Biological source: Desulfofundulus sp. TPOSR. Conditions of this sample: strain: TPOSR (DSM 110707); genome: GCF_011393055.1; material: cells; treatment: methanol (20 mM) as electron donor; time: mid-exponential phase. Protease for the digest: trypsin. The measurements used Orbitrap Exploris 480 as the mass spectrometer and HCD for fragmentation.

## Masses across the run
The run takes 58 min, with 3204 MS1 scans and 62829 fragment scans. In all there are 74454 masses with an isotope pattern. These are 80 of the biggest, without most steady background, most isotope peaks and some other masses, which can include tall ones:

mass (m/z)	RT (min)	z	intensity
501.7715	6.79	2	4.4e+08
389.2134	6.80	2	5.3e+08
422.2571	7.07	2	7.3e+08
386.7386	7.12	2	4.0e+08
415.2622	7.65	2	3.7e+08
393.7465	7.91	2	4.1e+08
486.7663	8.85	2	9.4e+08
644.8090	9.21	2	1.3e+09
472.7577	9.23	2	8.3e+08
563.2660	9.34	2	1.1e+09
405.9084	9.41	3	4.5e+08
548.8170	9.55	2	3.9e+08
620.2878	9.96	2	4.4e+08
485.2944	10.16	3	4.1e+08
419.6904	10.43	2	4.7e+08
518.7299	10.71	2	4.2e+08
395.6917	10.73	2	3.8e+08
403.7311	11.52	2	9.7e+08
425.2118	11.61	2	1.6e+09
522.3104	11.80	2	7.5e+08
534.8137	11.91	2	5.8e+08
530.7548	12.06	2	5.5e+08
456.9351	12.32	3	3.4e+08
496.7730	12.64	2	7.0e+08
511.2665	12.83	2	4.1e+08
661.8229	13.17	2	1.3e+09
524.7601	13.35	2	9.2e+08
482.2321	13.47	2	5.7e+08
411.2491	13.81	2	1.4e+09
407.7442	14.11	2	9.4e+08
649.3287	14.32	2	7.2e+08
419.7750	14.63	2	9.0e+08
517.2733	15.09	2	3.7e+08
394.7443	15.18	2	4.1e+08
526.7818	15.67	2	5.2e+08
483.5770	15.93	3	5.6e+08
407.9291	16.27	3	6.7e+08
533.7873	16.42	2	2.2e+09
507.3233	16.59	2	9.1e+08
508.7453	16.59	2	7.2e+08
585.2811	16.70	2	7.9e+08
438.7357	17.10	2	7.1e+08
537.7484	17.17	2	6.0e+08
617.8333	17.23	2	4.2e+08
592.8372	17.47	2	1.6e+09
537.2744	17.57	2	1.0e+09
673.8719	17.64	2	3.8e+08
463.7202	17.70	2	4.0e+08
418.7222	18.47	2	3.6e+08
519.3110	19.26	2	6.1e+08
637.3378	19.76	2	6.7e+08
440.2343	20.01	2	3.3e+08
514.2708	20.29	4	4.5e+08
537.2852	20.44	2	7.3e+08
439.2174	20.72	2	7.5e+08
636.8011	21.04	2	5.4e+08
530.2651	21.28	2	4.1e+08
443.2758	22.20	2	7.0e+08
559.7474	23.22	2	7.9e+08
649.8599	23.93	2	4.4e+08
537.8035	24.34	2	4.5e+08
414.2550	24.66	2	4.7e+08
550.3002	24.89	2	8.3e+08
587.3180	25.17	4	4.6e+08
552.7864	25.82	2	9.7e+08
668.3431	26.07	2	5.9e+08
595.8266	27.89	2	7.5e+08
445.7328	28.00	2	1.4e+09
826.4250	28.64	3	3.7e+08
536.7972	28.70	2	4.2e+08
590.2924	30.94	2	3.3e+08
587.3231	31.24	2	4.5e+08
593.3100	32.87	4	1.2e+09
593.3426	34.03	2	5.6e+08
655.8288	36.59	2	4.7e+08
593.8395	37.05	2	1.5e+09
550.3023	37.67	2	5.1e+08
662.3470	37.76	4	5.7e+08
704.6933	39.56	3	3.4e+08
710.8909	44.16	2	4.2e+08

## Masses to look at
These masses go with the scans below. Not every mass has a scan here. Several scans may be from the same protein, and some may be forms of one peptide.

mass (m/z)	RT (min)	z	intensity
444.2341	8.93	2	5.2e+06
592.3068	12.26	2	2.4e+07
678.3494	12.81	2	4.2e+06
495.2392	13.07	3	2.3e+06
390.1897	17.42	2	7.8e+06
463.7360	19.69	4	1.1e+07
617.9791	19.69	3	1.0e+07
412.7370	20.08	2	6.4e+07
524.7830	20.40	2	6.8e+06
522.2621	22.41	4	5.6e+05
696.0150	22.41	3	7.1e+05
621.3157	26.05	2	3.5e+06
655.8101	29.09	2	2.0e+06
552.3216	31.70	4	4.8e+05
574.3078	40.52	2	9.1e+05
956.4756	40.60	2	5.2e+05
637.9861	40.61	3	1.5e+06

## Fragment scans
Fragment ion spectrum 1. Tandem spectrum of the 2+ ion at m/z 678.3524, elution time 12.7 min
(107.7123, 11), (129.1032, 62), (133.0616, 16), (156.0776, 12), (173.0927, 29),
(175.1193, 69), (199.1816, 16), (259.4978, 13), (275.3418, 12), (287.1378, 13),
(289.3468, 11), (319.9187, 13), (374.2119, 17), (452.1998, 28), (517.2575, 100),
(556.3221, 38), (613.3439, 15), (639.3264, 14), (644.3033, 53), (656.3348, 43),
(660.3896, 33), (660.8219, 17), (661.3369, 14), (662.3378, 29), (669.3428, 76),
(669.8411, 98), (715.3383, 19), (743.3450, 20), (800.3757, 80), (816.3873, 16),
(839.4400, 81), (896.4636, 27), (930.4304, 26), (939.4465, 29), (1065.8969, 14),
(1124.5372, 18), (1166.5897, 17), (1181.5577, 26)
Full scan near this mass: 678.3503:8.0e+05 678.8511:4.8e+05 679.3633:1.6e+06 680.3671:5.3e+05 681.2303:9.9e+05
Ranking:
1. ATNIRGPEGPMGR (99%)
Annotation: 517.2575 y5; 669.8411 precursor-NH3 2+; 839.4400 b8; 800.3757 y8; 669.3428 precursor-H2O 2+; 175.1193 y1; 556.3221 b5; 939.4465 y9-NH3; 173.0927 b2; 896.4636 b9; 613.3439 b6; 287.1378 b3

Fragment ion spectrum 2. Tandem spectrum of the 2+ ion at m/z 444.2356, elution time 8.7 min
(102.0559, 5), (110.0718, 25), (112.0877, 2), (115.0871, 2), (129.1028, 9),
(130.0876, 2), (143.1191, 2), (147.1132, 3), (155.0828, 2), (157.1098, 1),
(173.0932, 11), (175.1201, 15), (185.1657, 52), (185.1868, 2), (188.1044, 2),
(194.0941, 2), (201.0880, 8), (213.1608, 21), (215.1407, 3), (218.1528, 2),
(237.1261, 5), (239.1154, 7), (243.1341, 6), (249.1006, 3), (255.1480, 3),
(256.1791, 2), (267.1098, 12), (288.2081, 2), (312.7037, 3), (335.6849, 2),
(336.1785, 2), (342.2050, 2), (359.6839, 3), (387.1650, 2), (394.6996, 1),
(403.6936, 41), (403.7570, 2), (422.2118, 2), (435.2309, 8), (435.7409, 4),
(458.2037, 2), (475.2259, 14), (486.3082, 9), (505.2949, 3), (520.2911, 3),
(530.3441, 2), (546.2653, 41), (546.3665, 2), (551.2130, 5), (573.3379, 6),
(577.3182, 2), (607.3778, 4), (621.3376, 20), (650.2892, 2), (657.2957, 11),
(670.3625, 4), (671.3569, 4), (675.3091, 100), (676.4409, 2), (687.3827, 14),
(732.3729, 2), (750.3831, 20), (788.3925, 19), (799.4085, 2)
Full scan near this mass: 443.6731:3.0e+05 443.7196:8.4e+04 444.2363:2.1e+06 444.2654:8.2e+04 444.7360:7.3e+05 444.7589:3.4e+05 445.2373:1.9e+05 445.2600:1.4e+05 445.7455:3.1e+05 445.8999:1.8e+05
Ranking:
1. VLEAANDR (99%)
Annotation: 675.3091 y6; 185.1657 a2; 546.2653 y5; 213.1608 b2; 788.3925 y7; 175.1201 y1; 475.2259 y4; 173.0932 internal EA-CO; 657.2957 y6-H2O; 435.2309 precursor-H2O 2+; 201.0880 internal EA; 243.1341 internal LE; 102.0559 Imm-E; 215.1407 internal LE-CO; 387.1650 y3-NH3; 342.2050 b3; 458.2037 y4-NH3; 112.0877 Imm-R-NH3; 157.1098 y1-H2O; 394.6996 y7 2+

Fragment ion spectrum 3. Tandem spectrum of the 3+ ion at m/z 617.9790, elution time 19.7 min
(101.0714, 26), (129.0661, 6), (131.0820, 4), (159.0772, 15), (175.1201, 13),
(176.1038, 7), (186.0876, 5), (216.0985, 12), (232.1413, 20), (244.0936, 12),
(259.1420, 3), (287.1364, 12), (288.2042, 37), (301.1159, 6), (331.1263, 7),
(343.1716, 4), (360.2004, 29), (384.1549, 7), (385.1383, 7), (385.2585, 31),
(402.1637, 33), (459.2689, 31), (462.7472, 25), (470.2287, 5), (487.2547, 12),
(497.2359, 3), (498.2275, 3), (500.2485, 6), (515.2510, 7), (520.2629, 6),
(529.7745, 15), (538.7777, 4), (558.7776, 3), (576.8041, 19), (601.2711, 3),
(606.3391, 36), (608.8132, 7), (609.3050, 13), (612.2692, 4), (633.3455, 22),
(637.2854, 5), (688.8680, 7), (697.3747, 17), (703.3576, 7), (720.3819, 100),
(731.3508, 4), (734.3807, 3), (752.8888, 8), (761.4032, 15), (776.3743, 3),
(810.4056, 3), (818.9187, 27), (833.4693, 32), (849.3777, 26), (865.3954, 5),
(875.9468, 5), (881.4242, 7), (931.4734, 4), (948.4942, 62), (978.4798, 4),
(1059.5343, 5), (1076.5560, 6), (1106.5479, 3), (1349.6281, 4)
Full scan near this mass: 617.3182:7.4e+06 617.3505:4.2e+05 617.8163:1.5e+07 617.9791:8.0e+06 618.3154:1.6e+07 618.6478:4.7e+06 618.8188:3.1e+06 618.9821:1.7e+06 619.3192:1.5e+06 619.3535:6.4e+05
Ranking:
1. TNDQQILDMPHRDLR (99%)
Annotation: 288.2042 y2; 818.9187 y13 2+; 101.0714 Imm-Q; 462.7472 y7 2+; 633.3455 y10 2+; 576.8041 y9 2+; 697.3747 y11 2+; 761.4032 y12 2+; 175.1201 y1; 216.0985 b2; 752.8888 y12-NH3 2+; 331.1263 b3; 688.8680 y11-NH3 2+; 520.2629 y8 2+; 875.9468 y14 2+; 810.4056 y13-NH3 2+

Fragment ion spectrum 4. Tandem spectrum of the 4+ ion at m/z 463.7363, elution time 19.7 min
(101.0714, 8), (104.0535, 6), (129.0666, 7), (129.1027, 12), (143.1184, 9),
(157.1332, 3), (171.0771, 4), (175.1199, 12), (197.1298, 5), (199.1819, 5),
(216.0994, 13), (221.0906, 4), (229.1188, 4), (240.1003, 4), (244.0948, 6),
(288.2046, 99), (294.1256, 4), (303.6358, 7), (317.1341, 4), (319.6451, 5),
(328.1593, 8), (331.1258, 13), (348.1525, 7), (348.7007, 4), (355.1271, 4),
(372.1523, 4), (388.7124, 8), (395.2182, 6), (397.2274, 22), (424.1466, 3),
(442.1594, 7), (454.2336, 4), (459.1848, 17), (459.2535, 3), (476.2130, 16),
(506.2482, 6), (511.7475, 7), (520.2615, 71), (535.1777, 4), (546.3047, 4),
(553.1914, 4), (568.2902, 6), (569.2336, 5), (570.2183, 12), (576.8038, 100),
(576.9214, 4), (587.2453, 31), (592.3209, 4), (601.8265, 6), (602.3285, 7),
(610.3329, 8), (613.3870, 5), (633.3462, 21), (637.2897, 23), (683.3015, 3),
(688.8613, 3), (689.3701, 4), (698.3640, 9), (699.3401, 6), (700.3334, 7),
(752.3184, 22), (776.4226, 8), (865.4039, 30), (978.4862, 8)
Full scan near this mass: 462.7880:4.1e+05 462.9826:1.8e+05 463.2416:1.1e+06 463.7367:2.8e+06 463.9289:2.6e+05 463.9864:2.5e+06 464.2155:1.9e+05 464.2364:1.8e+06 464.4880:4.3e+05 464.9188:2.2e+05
Same neutral mass as scan 3, at another charge and at about the same time. The peaks in common include scan 3's b2, b3, y1, y2, y8 2+, y9 2+ and y10 2+.
Ranking:
1. TNDQQILDMPHRDLR (99%)
Annotation: 576.8038 y9 2+; 288.2046 y2; 520.2615 y8 2+; 587.2453 b5; 397.2274 y6 2+; 633.3462 y10 2+; 459.1848 b4; 216.0994 b2; 331.1258 b3; 175.1199 y1; 570.2183 b5-NH3; 101.0714 Imm-Q; 776.4226 y6-NH3; 388.7124 y6-NH3 2+; 442.1594 b4-NH3; 700.3334 b6; 511.7475 y8-NH3 2+; 506.2482 internal PHRD; 104.0535 Imm-M; 244.0948 internal DQ; 568.2902 y9-NH3 2+; 569.2336 b5-H2O; 372.1523 internal DQQ; 454.2336 y7-NH3 2+; 229.1188 internal LD; 348.7007 y5 2+; 688.8613 y11-NH3 2+; 683.3015 b6-NH3

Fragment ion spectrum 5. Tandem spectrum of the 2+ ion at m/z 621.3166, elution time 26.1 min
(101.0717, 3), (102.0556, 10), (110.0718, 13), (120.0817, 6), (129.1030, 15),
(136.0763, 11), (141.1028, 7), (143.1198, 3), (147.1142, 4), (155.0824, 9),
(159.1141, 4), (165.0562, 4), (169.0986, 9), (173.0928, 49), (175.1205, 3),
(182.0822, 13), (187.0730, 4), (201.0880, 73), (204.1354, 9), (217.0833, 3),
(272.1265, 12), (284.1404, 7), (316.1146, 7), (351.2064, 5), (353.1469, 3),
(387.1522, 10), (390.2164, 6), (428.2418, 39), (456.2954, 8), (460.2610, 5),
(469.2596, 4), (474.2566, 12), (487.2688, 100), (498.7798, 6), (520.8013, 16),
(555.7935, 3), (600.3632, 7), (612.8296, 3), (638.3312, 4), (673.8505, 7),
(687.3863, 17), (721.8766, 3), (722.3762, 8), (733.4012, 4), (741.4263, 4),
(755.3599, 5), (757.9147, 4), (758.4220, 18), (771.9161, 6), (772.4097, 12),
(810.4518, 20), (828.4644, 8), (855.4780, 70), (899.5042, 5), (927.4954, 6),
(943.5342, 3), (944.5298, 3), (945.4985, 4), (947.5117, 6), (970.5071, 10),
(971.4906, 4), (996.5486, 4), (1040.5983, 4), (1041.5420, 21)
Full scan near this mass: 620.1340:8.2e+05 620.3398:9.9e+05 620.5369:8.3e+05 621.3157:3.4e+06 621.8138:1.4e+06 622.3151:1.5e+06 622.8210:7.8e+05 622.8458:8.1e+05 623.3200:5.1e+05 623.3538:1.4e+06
Ranking:
1. AEADPASIPWGK (99%)
Annotation: 487.2688 y4; 201.0880 b2; 855.4780 y8; 173.0928 a2; 428.2418 y8 2+; 1041.5420 y10; 758.4220 y7; 687.3863 y6; 129.1030 y1-H2O; 272.1265 b3; 102.0556 Imm-E; 387.1522 b4; 970.5071 y9; 204.1354 y2; 169.0986 internal PA; 316.1146 internal EAD; 284.1404 internal PW; 141.1028 internal PA-CO; 390.2164 y3; 755.3599 b8; 469.2596 y4-H2O; 187.0730 internal AD; 147.1142 y1

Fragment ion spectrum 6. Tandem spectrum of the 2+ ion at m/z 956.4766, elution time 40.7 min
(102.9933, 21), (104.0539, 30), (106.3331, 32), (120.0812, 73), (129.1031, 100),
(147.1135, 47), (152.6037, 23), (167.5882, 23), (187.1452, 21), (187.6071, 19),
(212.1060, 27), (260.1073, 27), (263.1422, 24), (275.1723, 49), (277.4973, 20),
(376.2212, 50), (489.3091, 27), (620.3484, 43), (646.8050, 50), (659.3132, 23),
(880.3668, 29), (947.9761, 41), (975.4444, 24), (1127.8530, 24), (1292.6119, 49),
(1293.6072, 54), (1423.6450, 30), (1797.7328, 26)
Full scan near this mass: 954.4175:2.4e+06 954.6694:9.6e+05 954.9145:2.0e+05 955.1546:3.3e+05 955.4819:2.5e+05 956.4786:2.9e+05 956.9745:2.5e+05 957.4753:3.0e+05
Ranking:
1. MQFSDRDILADMLTGAK (90%)
Annotation: 129.1031 y1-H2O; 120.0812 Imm-F; 1293.6072 b11 M+1; 376.2212 y4; 646.8050 b11 2+; 275.1723 y3; 1292.6119 b11; 147.1135 y1; 620.3484 y6; 104.0539 Imm-M; 1423.6450 b12; 880.3668 b7; 489.3091 y5; 260.1073 b2; 975.4444 b8-H2O

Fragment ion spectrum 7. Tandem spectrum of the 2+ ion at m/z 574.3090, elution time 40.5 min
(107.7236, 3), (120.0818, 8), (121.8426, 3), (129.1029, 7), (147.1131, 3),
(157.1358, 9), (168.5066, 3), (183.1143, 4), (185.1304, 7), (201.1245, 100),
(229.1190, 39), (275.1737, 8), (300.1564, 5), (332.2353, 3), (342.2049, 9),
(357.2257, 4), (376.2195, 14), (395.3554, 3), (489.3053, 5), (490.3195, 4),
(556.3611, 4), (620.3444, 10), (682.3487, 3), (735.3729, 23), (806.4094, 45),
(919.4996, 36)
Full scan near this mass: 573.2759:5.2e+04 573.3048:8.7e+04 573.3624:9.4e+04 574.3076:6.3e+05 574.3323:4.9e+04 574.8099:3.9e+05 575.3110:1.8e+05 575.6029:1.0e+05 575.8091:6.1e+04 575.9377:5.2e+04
Relative to scan 6, the neutral mass is about 764.34 Da lighter. Recurring here: that scan's y1, y3, y4, y5 and y6.
Ranking:
1. DILADMLTGAK (99%)
Annotation: 201.1245 a2; 806.4094 y8; 229.1190 b2; 919.4996 y9; 735.3729 y7; 376.2195 y4; 620.3444 y6; 342.2049 b3; 157.1358 internal LA-CO; 275.1737 y3; 185.1304 internal LA; 129.1029 y1-H2O; 300.1564 internal LAD; 489.3053 y5; 147.1131 y1

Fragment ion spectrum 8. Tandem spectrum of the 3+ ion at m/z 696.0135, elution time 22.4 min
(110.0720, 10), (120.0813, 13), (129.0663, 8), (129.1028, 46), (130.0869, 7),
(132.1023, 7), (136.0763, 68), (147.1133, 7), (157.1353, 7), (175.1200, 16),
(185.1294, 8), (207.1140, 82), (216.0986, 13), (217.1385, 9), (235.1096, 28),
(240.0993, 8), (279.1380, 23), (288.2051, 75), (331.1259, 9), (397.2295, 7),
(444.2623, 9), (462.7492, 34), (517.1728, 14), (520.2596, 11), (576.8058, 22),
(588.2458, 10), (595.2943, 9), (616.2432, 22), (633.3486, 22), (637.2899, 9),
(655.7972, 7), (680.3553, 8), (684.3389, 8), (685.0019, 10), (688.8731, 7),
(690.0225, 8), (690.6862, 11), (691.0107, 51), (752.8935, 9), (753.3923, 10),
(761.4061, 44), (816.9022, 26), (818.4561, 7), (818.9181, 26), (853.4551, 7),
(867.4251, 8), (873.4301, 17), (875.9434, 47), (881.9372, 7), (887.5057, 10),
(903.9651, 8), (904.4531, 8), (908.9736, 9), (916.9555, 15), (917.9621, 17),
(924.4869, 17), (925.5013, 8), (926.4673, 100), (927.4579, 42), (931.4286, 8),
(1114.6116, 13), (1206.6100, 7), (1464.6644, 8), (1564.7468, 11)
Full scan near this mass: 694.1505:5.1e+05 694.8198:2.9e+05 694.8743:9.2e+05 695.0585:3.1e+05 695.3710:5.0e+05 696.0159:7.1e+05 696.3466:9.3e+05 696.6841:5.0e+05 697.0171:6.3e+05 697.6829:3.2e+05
Against scan 4, the neutral mass is about 234.10 Da heavier. Shared peaks include scan 4's y1, y2, y6 2+, y8 2+, y9 2+ and y10 2+.
Ranking:
1. AYTNDQQILDMPHRDLR (99%)
Annotation: 926.4673 y15 2+; 207.1140 a2; 288.2051 y2; 136.0763 Imm-Y; 875.9434 y14 2+; 761.4061 y12 2+; 462.7492 y7 2+; 235.1096 b2; 818.9181 y13 2+; 576.8058 y9 2+; 633.3486 y10 2+; 924.4869 y7; 917.9621 y15-NH3 2+; 175.1200 y1; 216.0986 internal TN; 520.2596 y8 2+; 110.0720 Imm-H; 753.3923 y12-NH3 2+ M+1; 752.8935 y12-NH3 2+; 331.1259 internal TND; 867.4251 y14-NH3 2+; 397.2295 y6 2+

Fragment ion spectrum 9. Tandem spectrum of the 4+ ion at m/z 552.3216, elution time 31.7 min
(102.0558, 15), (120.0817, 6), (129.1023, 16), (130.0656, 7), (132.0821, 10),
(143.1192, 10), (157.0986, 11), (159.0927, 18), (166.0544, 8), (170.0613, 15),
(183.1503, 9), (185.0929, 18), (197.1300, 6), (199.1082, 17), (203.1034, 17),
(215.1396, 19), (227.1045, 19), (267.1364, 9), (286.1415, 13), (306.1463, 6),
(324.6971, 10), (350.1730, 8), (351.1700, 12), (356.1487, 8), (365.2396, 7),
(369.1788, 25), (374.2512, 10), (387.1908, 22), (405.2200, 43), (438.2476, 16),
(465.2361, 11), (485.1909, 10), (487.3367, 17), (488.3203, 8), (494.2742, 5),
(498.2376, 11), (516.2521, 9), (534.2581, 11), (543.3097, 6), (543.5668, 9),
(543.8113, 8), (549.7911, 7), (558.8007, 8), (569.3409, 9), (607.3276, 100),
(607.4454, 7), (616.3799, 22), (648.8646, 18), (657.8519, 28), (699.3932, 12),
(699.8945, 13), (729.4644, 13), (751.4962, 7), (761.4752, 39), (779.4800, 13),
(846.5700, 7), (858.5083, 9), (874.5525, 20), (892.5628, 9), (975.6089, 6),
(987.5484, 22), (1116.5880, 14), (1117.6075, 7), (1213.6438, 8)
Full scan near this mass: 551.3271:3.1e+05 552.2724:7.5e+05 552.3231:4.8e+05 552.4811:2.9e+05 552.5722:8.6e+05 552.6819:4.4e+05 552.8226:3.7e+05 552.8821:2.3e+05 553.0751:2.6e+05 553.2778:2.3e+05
Ranking:
1. EIGRIPLLTPEEEIELAKR (99%)
Annotation: 607.3276 y10 2+; 405.2200 y10 3+; 761.4752 b7-H2O; 657.8519 y11 2+; 987.5484 y8; 616.3799 y5; 874.5525 b8-H2O; 215.1396 a2; 227.1045 internal PE; 199.1082 internal TP; 487.3367 y4; 438.2476 b4-H2O; 102.0558 a1; 1116.5880 y9; 779.4800 b7; 729.4644 y6; 324.6971 b6-H2O 2+; 374.2512 y3; 485.1909 internal PEEE; 892.5628 b8; 569.3409 b5; 858.5083 y7; 356.1487 internal PEE; 558.8007 y9 2+; 1213.6438 y10; 549.7911 y9-H2O 2+; 365.2396 y6 2+; 975.6089 b9-H2O; 494.2742 y8 2+

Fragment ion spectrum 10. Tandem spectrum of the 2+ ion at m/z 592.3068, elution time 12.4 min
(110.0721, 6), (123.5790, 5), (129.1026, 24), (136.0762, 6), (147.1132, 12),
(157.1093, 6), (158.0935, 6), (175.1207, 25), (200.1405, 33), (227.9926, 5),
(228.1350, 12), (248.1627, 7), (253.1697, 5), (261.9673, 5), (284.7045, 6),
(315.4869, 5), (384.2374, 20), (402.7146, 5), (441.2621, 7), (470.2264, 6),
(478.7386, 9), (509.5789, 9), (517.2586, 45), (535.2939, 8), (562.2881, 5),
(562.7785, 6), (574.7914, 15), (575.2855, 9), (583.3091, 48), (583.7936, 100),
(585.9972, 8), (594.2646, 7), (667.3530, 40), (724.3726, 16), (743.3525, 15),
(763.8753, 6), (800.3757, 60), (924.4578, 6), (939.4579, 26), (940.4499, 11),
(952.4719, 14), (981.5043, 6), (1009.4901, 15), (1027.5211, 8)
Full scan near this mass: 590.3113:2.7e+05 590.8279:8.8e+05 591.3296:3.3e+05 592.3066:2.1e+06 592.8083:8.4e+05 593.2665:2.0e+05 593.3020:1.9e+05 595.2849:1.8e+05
Compared with scan 1, this peptide measures about 172.09 Da lighter. The peaks in common include scan 1's y1, y5 and y8. Shifted by that mass: scan 1's b5 to 384.2374 (b3 here), b6 to 441.2621 (b4 here), b8 to 667.3530 (b6 here), b9 to 724.3726 (b7 here).
Ranking:
1. NIRGPEGPMGR (99%)
Annotation: 583.7936 precursor-NH3 2+; 800.3757 y8; 583.3091 precursor-H2O 2+; 517.2586 y5; 667.3530 b6; 200.1405 a2; 939.4579 y9-NH3; 175.1207 y1; 384.2374 b3; 724.3726 b7; 743.3525 y7; 1009.4901 b10; 952.4719 b9; 228.1350 b2; 478.7386 y9 2+; 441.2621 b4; 157.1093 y1-H2O; 158.0935 y1-NH3; 470.2264 y9-NH3 2+

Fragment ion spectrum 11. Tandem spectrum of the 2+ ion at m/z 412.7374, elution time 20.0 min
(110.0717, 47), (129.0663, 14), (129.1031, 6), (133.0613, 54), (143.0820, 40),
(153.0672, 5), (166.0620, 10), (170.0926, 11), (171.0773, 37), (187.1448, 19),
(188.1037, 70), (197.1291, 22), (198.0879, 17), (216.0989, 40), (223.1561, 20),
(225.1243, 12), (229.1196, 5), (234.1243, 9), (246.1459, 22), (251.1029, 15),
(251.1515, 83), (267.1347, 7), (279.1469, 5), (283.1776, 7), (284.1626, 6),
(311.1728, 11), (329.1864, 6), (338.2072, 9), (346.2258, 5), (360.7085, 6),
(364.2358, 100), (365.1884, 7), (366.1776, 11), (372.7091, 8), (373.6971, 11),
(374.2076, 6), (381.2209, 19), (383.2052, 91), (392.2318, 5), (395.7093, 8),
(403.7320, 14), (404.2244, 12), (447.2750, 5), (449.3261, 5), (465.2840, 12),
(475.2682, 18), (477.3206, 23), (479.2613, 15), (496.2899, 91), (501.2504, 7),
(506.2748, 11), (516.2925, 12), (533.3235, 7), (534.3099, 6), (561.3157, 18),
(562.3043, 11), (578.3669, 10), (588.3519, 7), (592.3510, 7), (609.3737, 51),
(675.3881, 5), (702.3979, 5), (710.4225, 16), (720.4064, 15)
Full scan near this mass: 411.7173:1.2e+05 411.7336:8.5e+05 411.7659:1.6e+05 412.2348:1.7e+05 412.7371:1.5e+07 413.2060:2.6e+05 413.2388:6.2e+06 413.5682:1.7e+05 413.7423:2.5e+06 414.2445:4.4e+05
Ranking:
1. NTLIHIN (99%)
Annotation: 364.2358 internal LIH; 383.2052 y3; 496.2899 y4; 251.1515 internal IH; 188.1037 a2; 133.0613 y1; 609.3737 y5; 110.0717 Imm-H; 216.0989 b2; 477.3206 internal LIHI; 246.1459 y2; 223.1561 internal IH-CO; 561.3157 b5-H2O; 198.0879 b2-H2O; 710.4225 y6; 479.2613 y4-NH3; 403.7320 precursor-H2O 2+; 465.2840 internal TLIH; 404.2244 precursor-NH3 2+; 366.1776 y3-NH3; 311.1728 b3-H2O; 562.3043 b5-NH3; 592.3510 y5-NH3; 329.1864 b3; 675.3881 b6-NH3; 229.1196 y2-NH3

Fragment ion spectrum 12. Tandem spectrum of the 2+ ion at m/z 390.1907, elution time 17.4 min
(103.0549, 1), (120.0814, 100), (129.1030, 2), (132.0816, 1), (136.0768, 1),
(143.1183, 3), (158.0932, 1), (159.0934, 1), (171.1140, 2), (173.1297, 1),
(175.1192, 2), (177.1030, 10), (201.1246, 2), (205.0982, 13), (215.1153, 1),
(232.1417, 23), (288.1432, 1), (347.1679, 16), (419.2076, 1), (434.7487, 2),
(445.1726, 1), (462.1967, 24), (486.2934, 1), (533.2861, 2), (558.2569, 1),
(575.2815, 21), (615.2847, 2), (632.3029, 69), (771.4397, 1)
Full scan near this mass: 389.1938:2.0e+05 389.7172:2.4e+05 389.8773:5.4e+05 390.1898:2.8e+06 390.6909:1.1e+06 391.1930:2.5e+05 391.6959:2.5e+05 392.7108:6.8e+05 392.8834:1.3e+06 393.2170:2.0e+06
Ranking:
1. FGLDDGR (99%)
Annotation: 120.0814 Imm-F; 632.3029 y6; 462.1967 y4; 232.1417 y2; 575.2815 y5; 347.1679 y3; 205.0982 b2; 177.1030 a2; 143.1183 internal GL-CO; 175.1192 y1; 171.1140 internal GL; 288.1432 y5 2+; 158.0932 y1-NH3; 215.1153 y2-NH3; 445.1726 y4-NH3; 558.2569 y5-NH3

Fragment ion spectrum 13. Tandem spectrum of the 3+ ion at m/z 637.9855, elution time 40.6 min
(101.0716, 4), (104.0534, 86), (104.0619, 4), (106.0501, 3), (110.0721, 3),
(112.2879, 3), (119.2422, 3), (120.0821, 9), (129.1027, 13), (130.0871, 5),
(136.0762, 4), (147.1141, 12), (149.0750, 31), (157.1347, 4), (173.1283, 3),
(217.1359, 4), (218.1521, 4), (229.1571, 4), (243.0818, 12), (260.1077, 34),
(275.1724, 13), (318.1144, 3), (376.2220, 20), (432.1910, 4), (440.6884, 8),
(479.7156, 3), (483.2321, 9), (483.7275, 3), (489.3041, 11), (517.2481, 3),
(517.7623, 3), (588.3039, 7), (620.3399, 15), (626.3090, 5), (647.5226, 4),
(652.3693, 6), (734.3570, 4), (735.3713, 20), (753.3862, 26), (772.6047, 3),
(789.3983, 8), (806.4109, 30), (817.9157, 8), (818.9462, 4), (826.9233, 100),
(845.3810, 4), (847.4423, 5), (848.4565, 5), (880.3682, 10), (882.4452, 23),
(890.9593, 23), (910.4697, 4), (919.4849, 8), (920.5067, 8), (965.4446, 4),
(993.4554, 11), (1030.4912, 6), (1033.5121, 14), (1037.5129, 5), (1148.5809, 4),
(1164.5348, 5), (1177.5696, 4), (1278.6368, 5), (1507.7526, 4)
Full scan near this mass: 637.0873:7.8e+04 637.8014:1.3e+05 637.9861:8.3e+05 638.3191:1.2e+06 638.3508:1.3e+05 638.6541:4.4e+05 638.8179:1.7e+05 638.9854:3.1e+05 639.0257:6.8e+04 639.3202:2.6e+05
Same neutral mass as scan 6, at another charge and at about the same time. The peaks in common include that scan's b2, b7, y1, y3, y4, y5 and y6.
Ranking:
1. MQFSDRDILADMLTGAK (99%)
Annotation: 826.9233 y15 2+; 104.0534 Imm-M; 260.1077 b2; 806.4109 y8; 753.3862 y14 2+; 882.4452 y16-NH3 2+; 890.9593 y16 2+; 376.2220 y4; 735.3713 y7; 620.3399 y6; 129.1027 y1-H2O; 275.1724 y3; 243.0818 b2-NH3; 147.1141 y1; 993.4554 b8; 489.3041 y5; 880.3682 b7; 120.0821 Imm-F; 817.9157 y15-H2O 2+; 919.4849 y9; 440.6884 b7 2+; 130.0871 y1-NH3; 1177.5696 b10; 101.0716 Imm-Q; 218.1521 y2; 318.1144 internal ADM

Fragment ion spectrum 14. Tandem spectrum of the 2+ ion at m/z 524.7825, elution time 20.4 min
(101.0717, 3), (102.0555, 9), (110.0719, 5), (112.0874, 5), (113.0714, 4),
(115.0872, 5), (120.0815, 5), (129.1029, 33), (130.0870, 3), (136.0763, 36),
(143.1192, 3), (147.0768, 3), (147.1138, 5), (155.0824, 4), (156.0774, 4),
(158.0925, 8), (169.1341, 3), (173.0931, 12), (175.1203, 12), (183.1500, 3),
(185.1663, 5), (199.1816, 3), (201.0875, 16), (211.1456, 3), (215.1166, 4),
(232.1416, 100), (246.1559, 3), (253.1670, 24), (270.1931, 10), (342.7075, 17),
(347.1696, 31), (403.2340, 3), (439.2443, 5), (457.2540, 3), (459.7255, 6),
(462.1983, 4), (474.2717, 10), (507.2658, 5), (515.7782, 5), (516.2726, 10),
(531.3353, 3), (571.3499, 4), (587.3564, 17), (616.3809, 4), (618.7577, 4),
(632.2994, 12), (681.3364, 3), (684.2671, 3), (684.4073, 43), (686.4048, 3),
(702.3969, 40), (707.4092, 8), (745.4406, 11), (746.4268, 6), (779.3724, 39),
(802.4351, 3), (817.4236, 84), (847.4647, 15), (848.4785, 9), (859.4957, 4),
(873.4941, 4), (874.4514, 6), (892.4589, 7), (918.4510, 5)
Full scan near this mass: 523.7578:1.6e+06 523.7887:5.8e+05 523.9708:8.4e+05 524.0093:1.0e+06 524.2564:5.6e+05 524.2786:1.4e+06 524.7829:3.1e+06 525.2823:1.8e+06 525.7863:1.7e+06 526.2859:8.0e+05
Against scan 12, the neutral mass is about 269.18 Da heavier. Recurring here: scan 12's y1, y2, y3, y4 and y6.
Ranking:
1. LRFGLDDGR (99%)
Annotation: 232.1416 y2; 817.4236 b7; 702.3969 b6; 779.3724 y7; 347.1696 y3; 253.1670 b2-NH3; 175.1203 y1; 632.2994 y6; 516.2726 precursor-NH3 2+; 270.1931 b2; 158.0925 y1-NH3; 459.7255 y8-NH3 2+; 874.4514 b8; 918.4510 y8-NH3; 515.7782 precursor-H2O 2+; 120.0815 Imm-F; 112.0874 Imm-R-NH3; 462.1983 y4; 215.1166 y2-NH3; 457.2540 b4-NH3

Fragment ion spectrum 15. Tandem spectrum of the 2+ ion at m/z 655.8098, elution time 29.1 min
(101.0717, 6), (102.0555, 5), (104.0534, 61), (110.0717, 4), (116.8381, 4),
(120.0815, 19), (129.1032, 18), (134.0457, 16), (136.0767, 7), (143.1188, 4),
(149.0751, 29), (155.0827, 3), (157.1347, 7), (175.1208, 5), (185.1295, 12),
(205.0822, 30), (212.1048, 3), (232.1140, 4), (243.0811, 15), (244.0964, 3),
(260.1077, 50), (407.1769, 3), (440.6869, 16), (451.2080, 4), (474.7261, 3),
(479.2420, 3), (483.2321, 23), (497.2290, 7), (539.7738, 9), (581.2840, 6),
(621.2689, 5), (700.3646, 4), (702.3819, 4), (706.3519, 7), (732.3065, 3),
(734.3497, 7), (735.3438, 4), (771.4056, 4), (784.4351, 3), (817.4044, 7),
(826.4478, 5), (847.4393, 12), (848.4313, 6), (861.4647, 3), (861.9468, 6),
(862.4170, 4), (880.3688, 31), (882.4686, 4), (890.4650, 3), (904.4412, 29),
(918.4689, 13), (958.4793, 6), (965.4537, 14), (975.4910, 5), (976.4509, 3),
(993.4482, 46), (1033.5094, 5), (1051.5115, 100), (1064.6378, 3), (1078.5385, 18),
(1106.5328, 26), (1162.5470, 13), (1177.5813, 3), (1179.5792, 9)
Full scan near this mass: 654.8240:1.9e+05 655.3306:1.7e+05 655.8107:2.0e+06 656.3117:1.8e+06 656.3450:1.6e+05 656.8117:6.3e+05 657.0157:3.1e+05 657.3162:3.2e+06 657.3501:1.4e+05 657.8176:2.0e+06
Compared with scan 13, this peptide measures about 601.33 Da lighter. Shared peaks include scan 13's b2, b7, b7 2+, b8 and b10. Moved by the same mass: scan 13's y7 to 134.0457 (y1 here), y8 to 205.0822 (y2 here).
Ranking:
1. MQFSDRDILAD (99%)
Annotation: 1051.5115 y9; 104.0534 Imm-M; 260.1077 b2; 993.4482 b8; 880.3688 b7; 205.0822 y2; 904.4412 y8; 1106.5328 b9; 120.0815 Imm-F; 1078.5385 a9; 440.6869 b7 2+; 134.0457 y1; 243.0811 b2-NH3; 965.4537 a8; 1162.5470 y10-NH3; 185.1295 internal LA; 1179.5792 y10; 817.4044 y7; 497.2290 b8 2+; 157.1347 internal LA-CO; 581.2840 y10-H2O 2+; 101.0717 Imm-Q; 1033.5094 y9-H2O; 232.1140 a2; 702.3819 y6; 407.1769 b3; 1177.5813 b10

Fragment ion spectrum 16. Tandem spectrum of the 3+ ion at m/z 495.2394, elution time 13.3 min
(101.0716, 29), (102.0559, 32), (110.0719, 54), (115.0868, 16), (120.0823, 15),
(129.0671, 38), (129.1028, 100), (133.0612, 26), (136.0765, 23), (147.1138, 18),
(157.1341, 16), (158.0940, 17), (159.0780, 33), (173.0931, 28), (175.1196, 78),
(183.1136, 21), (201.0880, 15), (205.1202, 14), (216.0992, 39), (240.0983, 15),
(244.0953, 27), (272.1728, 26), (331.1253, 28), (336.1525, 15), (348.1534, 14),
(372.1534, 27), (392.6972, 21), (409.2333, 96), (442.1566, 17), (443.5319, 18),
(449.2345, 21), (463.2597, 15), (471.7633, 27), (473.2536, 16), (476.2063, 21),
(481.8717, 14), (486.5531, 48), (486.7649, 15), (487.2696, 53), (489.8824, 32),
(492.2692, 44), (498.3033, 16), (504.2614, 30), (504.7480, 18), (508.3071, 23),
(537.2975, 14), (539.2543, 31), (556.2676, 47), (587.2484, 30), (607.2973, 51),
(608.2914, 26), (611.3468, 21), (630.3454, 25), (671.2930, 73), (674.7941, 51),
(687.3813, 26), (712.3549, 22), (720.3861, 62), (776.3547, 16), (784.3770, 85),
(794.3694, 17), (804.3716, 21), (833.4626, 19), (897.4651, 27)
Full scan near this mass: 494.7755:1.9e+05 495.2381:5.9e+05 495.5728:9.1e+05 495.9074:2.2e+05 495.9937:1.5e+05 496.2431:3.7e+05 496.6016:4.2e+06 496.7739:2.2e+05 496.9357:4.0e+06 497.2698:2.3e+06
Compared with scan 3, this peptide measures about 368.22 Da lighter. Recurring here: scan 3's b2, b3 and y1. Moved by the same mass, divided by the ion's charge: that scan's y8 2+ to 336.1525 (y5 2+ here), y9 2+ to 392.6972 (y6 2+ here), y10 2+ to 449.2345 (y7 2+ here).
Ranking:
1. TNDQQILDM[+15.9949]PHR (99%)
Annotation: 409.2333 y3; 784.3770 y6; 175.1196 y1; 671.2930 y5; 720.3861 y6-CH4SO; 110.0719 Imm-H; 607.2973 y5-CH4SO; 556.2676 y4; 492.2692 y4-CH4SO; 216.0992 b2; 504.2614 y8-H2O 2+; 587.2484 b5; 101.0716 Imm-Q; 331.1253 b3; 897.4651 y7; 372.1534 internal DQQ; 449.2345 y7 2+; 392.6972 y6 2+; 833.4626 y7-CH4SO; 504.7480 y8-NH3 2+; 442.1566 b4-NH3; 158.0940 y1-NH3; 336.1525 y5 2+; 205.1202 y3 2+

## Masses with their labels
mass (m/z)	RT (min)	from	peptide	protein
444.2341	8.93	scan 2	VLEAANDR	Coat F domain-containing protein (A0A1M6IJJ6)
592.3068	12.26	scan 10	NIRGPEGPMGR	Coat F domain-containing protein (A0A1M6IJJ6)
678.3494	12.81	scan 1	ATNIRGPEGPMGR	Coat F domain-containing protein (A0A1M6IJJ6)
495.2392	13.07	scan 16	TNDQQILDM[+15.9949]PHR	Glyceraldehyde-3-phosphate dehydrogenase (A0A1M6C463)
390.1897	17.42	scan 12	FGLDDGR	sigA
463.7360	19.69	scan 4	TNDQQILDMPHRDLR	Glyceraldehyde-3-phosphate dehydrogenase (A0A1M6C463)
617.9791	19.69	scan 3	TNDQQILDMPHRDLR	Glyceraldehyde-3-phosphate dehydrogenase (A0A1M6C463)
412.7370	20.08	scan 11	NTLIHIN	Coat F domain-containing protein (A0A1M6IJJ6)
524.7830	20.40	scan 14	LRFGLDDGR	sigA
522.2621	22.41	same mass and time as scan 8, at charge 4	AYTNDQQILDMPHRDLR	Glyceraldehyde-3-phosphate dehydrogenase (A0A1M6C463)
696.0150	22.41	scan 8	AYTNDQQILDMPHRDLR	Glyceraldehyde-3-phosphate dehydrogenase (A0A1M6C463)
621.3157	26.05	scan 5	AEADPASIPWGK	Glyceraldehyde-3-phosphate dehydrogenase (A0A1M6C463)
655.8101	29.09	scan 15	MQFSDRDILAD	Coat F domain-containing protein (A0A1M6IJJ6)
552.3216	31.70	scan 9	EIGRIPLLTPEEEIELAKR	sigA
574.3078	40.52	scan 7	DILADMLTGAK	Coat F domain-containing protein (A0A1M6IJJ6)
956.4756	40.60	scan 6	MQFSDRDILADMLTGAK	Coat F domain-containing protein (A0A1M6IJJ6)
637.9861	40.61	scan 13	MQFSDRDILADMLTGAK	Coat F domain-containing protein (A0A1M6IJJ6)

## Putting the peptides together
- Scans 1, 2, 6, 7, 10, 11, 13 and 15: 7 peptides of Coat F domain-containing protein (SAMN02745219_02349, A0A1M6IJJ6, Desulfofundulus thermosubterraneus). These scans cover residues 1-17, 27-34, 37-43 and 78-90 of its 100 residues.
- Scans 3, 4, 5, 8 and 16: 4 peptides of Glyceraldehyde-3-phosphate dehydrogenase (SAMN02745219_00590, A0A1M6C463, Desulfofundulus thermosubterraneus). These scans cover residues 84-95 and 188-204 of its 343 residues.
- Scans 9, 12 and 14: 3 peptides of RNA polymerase sigma factor SigA (sigA, A0A1M6A647, Desulfofundulus thermosubterraneus). These scans cover residues 100-118 and 312-320 of its 363 residues.